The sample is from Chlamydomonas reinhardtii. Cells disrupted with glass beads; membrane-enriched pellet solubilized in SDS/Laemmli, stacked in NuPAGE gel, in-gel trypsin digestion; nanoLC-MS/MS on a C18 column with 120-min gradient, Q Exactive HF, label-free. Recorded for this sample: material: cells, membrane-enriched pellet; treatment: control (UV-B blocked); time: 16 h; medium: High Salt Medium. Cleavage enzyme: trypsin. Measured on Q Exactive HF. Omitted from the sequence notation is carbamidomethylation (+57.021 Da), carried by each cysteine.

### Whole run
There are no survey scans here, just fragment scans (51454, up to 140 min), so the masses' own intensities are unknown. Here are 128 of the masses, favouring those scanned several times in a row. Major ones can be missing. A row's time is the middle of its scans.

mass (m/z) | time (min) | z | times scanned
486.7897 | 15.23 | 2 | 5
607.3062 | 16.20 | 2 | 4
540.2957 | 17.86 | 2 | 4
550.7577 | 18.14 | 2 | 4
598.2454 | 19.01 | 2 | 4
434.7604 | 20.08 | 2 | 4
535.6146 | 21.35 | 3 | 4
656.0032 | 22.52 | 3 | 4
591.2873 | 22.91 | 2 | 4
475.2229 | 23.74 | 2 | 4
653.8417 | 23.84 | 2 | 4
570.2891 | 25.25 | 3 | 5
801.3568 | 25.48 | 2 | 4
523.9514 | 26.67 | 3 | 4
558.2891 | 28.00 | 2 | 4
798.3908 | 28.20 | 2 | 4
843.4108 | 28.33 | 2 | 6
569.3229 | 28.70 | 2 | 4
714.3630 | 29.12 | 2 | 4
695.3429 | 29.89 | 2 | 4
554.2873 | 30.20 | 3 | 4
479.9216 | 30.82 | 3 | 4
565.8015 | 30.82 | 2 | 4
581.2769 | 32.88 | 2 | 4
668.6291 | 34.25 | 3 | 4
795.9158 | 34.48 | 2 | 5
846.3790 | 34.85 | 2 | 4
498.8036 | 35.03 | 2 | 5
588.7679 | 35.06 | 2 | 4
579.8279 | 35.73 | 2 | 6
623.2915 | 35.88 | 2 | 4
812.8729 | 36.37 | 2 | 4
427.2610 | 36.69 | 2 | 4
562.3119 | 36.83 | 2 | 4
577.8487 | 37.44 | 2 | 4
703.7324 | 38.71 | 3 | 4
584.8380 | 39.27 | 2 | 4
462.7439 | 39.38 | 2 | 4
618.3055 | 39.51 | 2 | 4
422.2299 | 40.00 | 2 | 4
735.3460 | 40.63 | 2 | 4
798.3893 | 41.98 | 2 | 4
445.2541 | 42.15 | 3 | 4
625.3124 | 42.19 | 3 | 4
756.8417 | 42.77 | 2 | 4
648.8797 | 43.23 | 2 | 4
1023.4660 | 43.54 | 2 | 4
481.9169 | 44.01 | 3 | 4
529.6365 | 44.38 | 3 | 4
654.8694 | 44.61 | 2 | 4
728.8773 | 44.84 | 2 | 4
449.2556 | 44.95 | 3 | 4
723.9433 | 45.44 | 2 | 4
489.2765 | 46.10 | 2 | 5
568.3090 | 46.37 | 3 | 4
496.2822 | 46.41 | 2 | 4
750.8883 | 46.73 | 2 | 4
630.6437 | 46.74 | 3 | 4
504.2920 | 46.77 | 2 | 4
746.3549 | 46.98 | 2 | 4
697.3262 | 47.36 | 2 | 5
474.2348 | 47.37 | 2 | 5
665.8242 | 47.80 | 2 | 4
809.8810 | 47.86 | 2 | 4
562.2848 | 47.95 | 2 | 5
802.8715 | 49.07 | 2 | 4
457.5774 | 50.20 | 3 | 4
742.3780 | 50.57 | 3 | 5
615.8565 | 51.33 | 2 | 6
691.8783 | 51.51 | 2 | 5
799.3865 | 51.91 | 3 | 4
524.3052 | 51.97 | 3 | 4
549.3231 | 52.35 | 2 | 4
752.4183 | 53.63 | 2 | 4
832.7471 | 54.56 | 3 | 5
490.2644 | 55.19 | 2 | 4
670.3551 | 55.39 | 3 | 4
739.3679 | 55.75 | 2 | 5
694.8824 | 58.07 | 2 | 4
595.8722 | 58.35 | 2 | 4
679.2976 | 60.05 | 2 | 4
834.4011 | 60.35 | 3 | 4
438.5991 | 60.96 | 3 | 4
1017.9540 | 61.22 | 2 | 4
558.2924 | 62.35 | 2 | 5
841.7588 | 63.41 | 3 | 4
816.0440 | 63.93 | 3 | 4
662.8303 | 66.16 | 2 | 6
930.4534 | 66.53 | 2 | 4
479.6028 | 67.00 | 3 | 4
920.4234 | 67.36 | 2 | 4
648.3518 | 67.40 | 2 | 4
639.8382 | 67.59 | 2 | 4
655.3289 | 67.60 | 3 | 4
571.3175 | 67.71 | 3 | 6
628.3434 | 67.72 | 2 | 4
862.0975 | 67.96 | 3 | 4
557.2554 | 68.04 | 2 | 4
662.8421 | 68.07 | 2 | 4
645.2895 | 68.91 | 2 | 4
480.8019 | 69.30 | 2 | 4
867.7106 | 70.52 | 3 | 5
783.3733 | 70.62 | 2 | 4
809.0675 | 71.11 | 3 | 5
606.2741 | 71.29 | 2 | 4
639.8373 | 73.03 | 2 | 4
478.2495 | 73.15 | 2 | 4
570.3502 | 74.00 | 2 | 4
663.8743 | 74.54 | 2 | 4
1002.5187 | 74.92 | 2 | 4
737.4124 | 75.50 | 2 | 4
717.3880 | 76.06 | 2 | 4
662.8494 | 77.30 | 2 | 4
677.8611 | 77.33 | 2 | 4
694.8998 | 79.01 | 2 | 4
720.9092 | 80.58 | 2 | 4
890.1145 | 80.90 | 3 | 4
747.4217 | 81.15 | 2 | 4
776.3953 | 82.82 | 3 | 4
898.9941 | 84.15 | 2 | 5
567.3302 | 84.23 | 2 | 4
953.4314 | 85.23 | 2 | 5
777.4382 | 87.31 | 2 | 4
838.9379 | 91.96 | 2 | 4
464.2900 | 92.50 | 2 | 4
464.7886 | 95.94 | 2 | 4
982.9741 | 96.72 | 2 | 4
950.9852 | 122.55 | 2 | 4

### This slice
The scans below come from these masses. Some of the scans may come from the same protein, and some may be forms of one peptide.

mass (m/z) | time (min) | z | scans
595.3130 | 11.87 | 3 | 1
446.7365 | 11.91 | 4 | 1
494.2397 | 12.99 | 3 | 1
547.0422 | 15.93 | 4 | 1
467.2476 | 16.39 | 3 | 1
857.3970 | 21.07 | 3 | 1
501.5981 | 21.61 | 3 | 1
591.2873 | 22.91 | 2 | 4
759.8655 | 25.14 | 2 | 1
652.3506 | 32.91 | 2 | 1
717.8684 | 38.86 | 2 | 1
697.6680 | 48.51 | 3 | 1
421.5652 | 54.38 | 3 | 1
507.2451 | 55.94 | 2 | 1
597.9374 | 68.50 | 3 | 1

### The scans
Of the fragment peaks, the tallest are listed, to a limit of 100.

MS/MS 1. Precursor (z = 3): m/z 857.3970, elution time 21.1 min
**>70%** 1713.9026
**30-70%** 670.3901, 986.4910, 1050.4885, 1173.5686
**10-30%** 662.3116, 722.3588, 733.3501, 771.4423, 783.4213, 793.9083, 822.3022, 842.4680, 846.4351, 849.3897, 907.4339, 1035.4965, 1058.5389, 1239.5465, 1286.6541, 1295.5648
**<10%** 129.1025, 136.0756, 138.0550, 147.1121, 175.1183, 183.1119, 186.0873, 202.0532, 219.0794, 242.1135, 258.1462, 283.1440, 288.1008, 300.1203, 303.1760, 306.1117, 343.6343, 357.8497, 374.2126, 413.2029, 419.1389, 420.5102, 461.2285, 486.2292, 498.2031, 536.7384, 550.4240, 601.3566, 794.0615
Proposed peptide: ASANAAQAANANLYGM(+15.99)GANAYGQAGAR (good, 90%)
Peaks accounted for:
imm Y: 136.08
y1: 175.12
y3: 303.18
y4: 374.21
b6: 486.23
y7: 722.36
y9: 907.43
y11: 1035.50
y13: 1239.55
Likely also present: AM(+15.99)SLNMGM(+15.99)LASNDQAK/2 at m/z 857.39, with y1 147.11, b2 219.08, b3 306.11, y6 662.31, y10 1050.49, y12 1295.56

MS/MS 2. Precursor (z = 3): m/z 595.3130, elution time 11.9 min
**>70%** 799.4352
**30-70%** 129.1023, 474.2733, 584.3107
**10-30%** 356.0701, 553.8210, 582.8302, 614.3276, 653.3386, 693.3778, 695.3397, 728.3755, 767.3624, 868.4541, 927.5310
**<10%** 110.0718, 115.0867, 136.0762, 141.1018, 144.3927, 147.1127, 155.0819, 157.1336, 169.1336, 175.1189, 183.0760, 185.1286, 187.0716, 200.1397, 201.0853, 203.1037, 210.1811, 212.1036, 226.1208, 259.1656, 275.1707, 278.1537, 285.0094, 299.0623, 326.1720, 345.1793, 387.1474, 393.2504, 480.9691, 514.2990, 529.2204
Proposed peptide: AKEAGEEAAKPVEPVMK (good, 90%)
Peaks accounted for:
y1-H2O: 129.10
y1: 147.11
b2: 200.14
y2: 278.15
int. PVE: 326.17
int. EAGE: 387.15
y4: 474.27
y14^2: 728.38
y7: 799.44
y8: 927.53

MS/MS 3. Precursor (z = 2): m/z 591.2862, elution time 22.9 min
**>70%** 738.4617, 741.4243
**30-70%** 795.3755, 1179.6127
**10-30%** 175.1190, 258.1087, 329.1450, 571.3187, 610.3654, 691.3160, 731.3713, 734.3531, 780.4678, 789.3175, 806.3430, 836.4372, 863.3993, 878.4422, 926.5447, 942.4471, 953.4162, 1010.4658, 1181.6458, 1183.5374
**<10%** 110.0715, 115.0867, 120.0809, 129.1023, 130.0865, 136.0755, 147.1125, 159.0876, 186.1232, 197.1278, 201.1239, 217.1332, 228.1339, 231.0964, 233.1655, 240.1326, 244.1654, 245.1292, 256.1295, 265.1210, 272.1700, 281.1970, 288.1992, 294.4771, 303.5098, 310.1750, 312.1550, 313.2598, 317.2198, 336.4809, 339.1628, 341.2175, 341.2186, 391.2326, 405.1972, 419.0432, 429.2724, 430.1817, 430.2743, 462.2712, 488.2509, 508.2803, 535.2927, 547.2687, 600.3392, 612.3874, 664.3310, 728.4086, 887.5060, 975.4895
Proposed peptide: AAPFMEAM(+15.99)VAK (good, 90%)
Peaks accounted for:
a2: 115.09
imm F: 120.08
y1-H2O: 129.10
y1-NH3: 130.09
y1: 147.11
y2-NH3: 201.12
b3: 240.13
y3: 317.22
y5: 535.29
y6-CH4SO: 600.34
y6: 664.33
y7: 795.38
y8-CH4SO: 878.44
y8: 942.45

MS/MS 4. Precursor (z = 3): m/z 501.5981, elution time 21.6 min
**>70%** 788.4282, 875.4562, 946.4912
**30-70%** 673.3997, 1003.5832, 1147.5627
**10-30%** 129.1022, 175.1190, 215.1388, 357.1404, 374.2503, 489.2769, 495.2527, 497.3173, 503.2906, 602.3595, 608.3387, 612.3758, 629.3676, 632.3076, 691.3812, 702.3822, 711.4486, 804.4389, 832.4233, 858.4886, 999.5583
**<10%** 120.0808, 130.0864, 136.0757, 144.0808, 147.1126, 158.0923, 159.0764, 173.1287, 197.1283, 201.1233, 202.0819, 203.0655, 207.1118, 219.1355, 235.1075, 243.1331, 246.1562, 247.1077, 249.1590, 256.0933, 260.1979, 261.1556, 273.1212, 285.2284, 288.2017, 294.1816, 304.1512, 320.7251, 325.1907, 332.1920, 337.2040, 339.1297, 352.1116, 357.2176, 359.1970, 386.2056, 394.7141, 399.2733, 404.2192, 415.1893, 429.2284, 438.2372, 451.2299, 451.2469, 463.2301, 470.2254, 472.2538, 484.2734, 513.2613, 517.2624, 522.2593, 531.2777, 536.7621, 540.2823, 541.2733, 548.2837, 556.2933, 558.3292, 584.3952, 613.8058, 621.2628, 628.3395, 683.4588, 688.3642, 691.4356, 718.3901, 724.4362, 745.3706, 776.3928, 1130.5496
Proposed peptide: ELISNASDALDKAR (firm, 99%)
Peaks accounted for:
y1-NH3: 158.09
int. AS: 159.08
int. IS-CO: 173.13
y1: 175.12
int. IS: 201.12
int. SN: 202.08
int. SD: 203.07
a2: 215.14
b2: 243.13
y2: 246.16
int. SNA: 273.12
y6^2: 337.20
y3-NH3: 357.22
y3: 374.25
y7-NH3^2: 386.21
y7^2: 394.71
y8-H2O^2: 429.23
y8^2: 438.24
y4-NH3: 472.25
y4: 489.28
y10-NH3^2: 522.26
y5: 602.36
b6: 628.34
y6: 673.40
y7: 788.43
y8: 875.46
y9: 946.49
y11-NH3: 1130.55
y11: 1147.56

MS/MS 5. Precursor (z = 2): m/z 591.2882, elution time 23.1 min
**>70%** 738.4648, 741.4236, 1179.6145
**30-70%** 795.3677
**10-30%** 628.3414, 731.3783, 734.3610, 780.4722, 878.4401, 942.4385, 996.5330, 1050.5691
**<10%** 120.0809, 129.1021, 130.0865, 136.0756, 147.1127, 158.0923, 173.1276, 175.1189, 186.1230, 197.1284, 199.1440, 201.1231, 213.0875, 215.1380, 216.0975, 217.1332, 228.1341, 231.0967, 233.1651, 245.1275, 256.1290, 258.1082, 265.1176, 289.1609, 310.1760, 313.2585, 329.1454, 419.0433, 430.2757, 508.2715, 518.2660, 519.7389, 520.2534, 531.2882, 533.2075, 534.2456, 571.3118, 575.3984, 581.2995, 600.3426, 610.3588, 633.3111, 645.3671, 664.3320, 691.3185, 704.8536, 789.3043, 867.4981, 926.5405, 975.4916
Same precursor as scan 3 and at about the same time. Shared peaks include scan 3's y1, y6, y7 and y8.
Proposed peptide: AAPFMEAM(+15.99)VAK (good, 90%)
Peaks accounted for:
imm F: 120.08
y1-H2O: 129.10
y1-NH3: 130.09
y1: 147.11
y2-NH3: 201.12
y5-NH3: 518.27
y9^2: 520.25
y6: 664.33
y7-CH4SO: 731.38
y7: 795.37
y8-CH4SO: 878.44
y8: 942.44
y9-CH4SO: 975.49

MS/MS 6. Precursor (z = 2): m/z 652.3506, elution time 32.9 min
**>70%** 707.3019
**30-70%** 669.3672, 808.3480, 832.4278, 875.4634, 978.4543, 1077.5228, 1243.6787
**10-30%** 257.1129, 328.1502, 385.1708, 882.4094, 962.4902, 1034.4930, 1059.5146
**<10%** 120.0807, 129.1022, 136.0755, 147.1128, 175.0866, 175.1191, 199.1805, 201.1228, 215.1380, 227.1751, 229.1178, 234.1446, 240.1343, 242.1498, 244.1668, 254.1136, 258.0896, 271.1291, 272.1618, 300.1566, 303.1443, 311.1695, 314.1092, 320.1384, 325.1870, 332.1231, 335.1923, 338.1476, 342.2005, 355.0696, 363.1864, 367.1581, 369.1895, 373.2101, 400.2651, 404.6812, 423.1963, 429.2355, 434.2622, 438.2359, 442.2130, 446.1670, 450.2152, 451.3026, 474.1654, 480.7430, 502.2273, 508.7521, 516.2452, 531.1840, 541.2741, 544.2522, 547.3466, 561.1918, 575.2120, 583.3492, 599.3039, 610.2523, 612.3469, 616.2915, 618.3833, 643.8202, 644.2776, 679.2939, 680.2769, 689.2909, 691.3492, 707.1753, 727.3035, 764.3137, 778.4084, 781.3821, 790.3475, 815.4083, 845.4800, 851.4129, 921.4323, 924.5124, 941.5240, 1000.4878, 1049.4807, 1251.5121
Proposed peptide: LLDSPCALVTSK (firm, 99%)
Peaks accounted for:
y1-H2O: 129.10
y1: 147.11
a2: 199.18
b2: 227.18
y2: 234.14
y3: 335.19
b3: 342.20
b4: 429.24
y4: 434.26
y8^2: 438.24
int. PCAL: 442.21
y5: 547.35
y6: 618.38
y7: 778.41
y8: 875.46
y9: 962.49
y10-H2O: 1059.51
y10: 1077.52

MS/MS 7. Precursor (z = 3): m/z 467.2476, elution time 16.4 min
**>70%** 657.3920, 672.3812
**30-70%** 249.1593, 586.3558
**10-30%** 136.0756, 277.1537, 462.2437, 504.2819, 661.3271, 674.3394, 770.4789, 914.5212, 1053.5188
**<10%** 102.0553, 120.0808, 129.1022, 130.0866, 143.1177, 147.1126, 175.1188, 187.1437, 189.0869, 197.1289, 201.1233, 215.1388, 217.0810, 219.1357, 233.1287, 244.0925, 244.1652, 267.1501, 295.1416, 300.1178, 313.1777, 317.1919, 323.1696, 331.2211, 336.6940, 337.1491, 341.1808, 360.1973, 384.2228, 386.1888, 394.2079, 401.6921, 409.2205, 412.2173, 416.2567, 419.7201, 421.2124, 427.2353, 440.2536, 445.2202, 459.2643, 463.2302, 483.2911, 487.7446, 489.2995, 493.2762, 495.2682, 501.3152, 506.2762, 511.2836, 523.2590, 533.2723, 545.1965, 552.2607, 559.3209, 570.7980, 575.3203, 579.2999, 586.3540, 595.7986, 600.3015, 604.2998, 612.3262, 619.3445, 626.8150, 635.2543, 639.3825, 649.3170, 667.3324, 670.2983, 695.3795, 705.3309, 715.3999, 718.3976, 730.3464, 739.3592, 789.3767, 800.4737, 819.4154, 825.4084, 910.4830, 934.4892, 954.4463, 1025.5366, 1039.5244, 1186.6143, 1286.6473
Proposed peptide: LENENKPIWTR (firm, 99%)
Peaks accounted for:
imm E: 102.06
y1: 175.12
a2: 215.14
y5^2: 336.69
y3-NH3: 445.22
y3: 462.24
y9-NH3^2: 570.80
y4: 575.32
y9^2: 579.30
b10-H2O^2: 604.30
y5: 672.38
y6: 800.47
b7: 825.41
y7: 914.52
y8-H2O: 1025.54
y10: 1286.65

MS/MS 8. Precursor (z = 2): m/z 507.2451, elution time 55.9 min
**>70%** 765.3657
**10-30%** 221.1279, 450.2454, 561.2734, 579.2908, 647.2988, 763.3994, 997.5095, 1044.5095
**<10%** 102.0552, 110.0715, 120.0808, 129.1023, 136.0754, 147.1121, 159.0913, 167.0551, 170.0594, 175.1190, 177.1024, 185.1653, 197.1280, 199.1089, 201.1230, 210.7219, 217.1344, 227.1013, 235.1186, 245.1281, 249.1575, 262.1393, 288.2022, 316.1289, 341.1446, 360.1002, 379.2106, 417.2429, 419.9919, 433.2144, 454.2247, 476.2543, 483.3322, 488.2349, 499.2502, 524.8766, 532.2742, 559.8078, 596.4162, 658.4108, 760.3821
Proposed peptide: TFWEAFGR (firm, 99%)
Peaks accounted for:
imm E: 102.06
imm F: 120.08
imm W: 159.09
y1: 175.12
a2: 221.13
int. WE: 316.13
y3: 379.21
y4-NH3: 433.21
y4: 450.25
y5-H2O: 561.27
y5: 579.29
y6: 765.37

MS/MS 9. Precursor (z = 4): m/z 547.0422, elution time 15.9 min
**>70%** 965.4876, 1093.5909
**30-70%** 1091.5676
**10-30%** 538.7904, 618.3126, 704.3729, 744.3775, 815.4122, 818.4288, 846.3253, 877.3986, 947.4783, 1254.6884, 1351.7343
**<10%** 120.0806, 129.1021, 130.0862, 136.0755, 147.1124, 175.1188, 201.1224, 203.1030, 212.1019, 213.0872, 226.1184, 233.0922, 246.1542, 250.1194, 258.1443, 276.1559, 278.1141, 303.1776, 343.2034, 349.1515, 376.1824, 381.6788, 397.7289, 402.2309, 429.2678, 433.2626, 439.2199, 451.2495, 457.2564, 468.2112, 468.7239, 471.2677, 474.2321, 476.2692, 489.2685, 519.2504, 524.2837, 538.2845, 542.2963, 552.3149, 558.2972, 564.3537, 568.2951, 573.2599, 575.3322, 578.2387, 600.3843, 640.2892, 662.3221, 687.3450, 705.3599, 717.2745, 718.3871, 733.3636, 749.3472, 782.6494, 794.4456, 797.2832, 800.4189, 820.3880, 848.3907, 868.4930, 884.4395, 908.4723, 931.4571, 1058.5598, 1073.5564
Proposed peptide: KSAPASYEPPVSLSASGRPQR (good, 90%)
Peaks accounted for:
imm Y: 136.08
y1: 175.12
y2: 303.18
y13^3: 451.25
b6-H2O: 524.28
b6: 542.30
b7-H2O: 687.35
b7: 705.36
b17^2: 815.41
b18-H2O^2: 884.44
b9: 931.46
y10: 1058.56
y12: 1254.69
y13: 1351.73

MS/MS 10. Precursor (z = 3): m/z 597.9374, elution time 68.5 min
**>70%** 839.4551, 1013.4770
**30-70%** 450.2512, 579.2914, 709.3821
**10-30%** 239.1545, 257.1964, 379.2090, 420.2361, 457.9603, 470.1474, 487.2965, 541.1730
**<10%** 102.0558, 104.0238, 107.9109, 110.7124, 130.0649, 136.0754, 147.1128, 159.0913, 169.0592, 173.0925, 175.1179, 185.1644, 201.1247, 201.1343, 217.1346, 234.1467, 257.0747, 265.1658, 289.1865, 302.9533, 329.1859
Against scan 8, the neutral mass is about 778.31 Da heavier. Recurring here: that scan's y1, y3, y4 and y5.
Proposed peptide: EGGEDYKTFWEAFGR (good, 90%)
Peaks accounted for:
a1: 102.06
imm Y: 136.08
imm W: 159.09
b2-H2O: 169.06
y1: 175.12
y3: 379.21
y4: 450.25
b5-H2O: 470.15
y5: 579.29
y8: 1013.48

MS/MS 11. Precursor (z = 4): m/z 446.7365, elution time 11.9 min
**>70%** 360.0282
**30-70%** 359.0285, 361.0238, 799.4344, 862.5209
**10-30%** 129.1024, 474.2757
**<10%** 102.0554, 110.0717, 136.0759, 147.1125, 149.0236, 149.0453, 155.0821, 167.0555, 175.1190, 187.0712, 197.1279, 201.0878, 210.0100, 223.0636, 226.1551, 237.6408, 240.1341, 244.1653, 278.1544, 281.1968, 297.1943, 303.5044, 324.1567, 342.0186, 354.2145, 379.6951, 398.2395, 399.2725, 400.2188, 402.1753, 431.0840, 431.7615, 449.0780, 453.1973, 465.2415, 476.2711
The same neutral mass as scan 2, in a different charge state and at about the same time. The peaks in common include that scan's y1, y2, y4 and y7.
Proposed peptide: AKEAGEEAAKPVEPVMK (good, 90%)
Peaks accounted for:
imm E: 102.06
y1-H2O: 129.10
y1: 147.11
y4^2: 237.64
y2: 278.15
b4: 400.22
y4: 474.28
y7: 799.43

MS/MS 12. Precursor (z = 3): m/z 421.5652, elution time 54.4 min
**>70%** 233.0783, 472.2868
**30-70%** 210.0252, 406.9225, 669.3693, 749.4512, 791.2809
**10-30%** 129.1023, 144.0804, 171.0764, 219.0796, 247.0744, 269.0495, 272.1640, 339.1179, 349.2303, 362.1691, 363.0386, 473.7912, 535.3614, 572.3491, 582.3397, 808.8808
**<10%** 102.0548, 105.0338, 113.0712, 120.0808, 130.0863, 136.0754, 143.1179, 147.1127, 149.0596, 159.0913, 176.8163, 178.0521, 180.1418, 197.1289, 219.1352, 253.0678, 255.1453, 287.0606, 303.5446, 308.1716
Proposed peptide: DMAPVVDFLKK (good, 90%)
Peaks accounted for:
imm F: 120.08
y1-H2O: 129.10
y1-NH3: 130.09
y1: 147.11
a2: 219.08
b2: 247.07
y4: 535.36
y6: 749.45

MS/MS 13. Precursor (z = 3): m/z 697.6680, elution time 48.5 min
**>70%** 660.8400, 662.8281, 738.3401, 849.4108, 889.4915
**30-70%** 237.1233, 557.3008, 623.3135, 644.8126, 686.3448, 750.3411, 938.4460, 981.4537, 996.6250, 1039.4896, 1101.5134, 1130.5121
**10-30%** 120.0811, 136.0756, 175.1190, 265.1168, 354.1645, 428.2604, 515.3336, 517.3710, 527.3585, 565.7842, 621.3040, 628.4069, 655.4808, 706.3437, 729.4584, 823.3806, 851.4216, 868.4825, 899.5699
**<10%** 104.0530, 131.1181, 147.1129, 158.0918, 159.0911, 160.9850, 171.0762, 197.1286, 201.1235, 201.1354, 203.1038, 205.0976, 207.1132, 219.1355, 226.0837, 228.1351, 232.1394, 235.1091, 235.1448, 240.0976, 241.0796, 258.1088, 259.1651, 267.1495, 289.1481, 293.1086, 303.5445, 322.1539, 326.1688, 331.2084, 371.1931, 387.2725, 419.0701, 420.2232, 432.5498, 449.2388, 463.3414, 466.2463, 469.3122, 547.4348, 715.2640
Proposed peptide: FSSSKAEDSLTSLDEYVGR (firm, 99%)
Peaks accounted for:
imm F: 120.08
imm Y: 136.08
y1-NH3: 158.09
y1: 175.12
a2: 207.11
y2: 232.14
b2: 235.11
y3: 331.21
y5: 623.31
y6: 738.34
y7: 851.42
y8: 938.45
y9: 1039.49

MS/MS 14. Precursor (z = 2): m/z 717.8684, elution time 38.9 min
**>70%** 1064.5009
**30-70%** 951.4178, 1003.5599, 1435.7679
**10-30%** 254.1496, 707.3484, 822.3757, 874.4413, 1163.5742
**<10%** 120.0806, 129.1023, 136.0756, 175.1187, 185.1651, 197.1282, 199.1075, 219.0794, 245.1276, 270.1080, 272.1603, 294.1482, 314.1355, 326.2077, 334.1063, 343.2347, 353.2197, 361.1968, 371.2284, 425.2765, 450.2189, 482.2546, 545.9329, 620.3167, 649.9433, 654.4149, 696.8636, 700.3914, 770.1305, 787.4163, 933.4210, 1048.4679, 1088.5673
Proposed peptide: GTLVIEDSGIGMSR (firm, 99%)
Peaks accounted for:
y1: 175.12
int. MS: 219.08
b3-H2O: 254.15
b3: 272.16
a4: 343.23
b4-H2O: 353.22
b4: 371.23
y6: 620.32
y7: 707.35
y8: 822.38
y9: 951.42
y10: 1064.50
y11: 1163.57

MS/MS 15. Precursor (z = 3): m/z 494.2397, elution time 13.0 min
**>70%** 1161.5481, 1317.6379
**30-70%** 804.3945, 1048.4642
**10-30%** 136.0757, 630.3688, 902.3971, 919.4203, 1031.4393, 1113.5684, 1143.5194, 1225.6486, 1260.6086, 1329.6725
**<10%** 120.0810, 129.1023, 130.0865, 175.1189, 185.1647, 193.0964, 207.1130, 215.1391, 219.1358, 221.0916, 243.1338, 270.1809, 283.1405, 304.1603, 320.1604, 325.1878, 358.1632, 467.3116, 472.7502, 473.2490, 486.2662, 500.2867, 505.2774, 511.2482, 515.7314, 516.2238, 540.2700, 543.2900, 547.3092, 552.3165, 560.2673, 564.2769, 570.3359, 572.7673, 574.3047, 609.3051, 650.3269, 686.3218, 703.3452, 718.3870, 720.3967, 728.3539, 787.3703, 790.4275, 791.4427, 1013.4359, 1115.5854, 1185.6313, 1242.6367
Proposed peptide: YGVIEDTENRER (firm, 99%)
Peaks accounted for:
imm Y: 136.08
y1: 175.12
a2: 193.10
int. IE-CO: 215.14
b2: 221.09
int. IE: 243.13
int. GVI: 270.18
y2: 304.16
b3: 320.16
int. IED: 358.16
y8-H2O^2: 515.73
y8-NH3^2: 516.22
y9-NH3^2: 572.77
y4: 574.30
y5-NH3: 686.32
y5: 703.35
y6-NH3: 787.37
y6: 804.39
y7-NH3: 902.40
y7: 919.42
y8-NH3: 1031.44
y8: 1048.46
y9: 1161.55
y10: 1260.61
y11: 1317.64

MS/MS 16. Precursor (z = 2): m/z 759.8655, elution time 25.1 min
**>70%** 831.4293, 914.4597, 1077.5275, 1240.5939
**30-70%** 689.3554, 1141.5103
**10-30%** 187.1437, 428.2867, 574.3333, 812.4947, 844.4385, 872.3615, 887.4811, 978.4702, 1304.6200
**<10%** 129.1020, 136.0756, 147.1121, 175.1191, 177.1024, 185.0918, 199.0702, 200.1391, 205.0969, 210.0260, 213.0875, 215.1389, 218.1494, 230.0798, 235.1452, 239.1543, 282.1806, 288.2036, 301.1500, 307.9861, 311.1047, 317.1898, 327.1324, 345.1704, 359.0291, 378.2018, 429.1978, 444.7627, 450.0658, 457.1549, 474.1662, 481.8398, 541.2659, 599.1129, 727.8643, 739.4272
Proposed peptide: TIYYM(+15.99)AADSVAAAR (firm, 99%)
Peaks accounted for:
imm Y: 136.08
y1: 175.12
a2: 187.14
b2: 215.14
int. YM(+15.99): 311.10
y3: 317.19
int. YY: 327.13
b3: 378.20
int. YYM(+15.99): 474.17
b4: 541.27
y6: 574.33
y7: 689.36
precursor-CH4SO^2: 727.86
y9: 831.43
y10: 978.47
y11-CH4SO: 1077.53
y11: 1141.51
y12-CH4SO: 1240.59

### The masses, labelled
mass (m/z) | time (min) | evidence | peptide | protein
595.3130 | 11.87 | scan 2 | AKEAGEEAAKPVEPVMK | HSP90C
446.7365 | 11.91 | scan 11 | AKEAGEEAAKPVEPVMK | HSP90C
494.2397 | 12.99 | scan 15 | YGVIEDTENRER | HSP90C
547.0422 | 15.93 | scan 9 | KSAPASYEPPVSLSASGRPQR | Uncharacterized protein (A0A2K3DCX4)
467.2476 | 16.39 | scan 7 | LENENKPIWTR | HSP90C
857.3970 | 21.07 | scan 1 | ASANAAQAANANLYGM(+15.99)GANAYGQAGAR | Uncharacterized protein (A0A2K3DCX4)
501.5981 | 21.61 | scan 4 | ELISNASDALDKAR | HSP90C
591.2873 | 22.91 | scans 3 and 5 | AAPFMEAM(+15.99)VAK | HSP90C
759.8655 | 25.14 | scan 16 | TIYYM(+15.99)AADSVAAAR | HSP90C
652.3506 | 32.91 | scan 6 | LLDSPCALVTSK | HSP90C
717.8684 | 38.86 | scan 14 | GTLVIEDSGIGMSR | HSP90C
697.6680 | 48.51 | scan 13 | FSSSKAEDSLTSLDEYVGR | HSP90C
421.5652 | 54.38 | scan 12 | DMAPVVDFLKK | HSP90C
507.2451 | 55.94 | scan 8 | TFWEAFGR | HSP90C
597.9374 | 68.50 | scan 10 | EGGEDYKTFWEAFGR | HSP90C

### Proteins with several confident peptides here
- Scans 1 and 9: 2 peptides of Uncharacterized protein (CHLRE_09g400050v5, A0A2K3DCX4). These scans cover residues 371-391 and 444-470 of its 588 residues.
- Scans 2, 3, 4, 5, 6, 7, 8, 10, 11, 12, 13, 14, 15 and 16: 12 peptides of Heat shock protein 90C (HSP90C, Q66T67). These scans cover residues 110-123, 150-163, 312-328, 339-349, 482-496, 500-511, 518-536, 543-567, 626-636 and 651-662 of its 810 residues.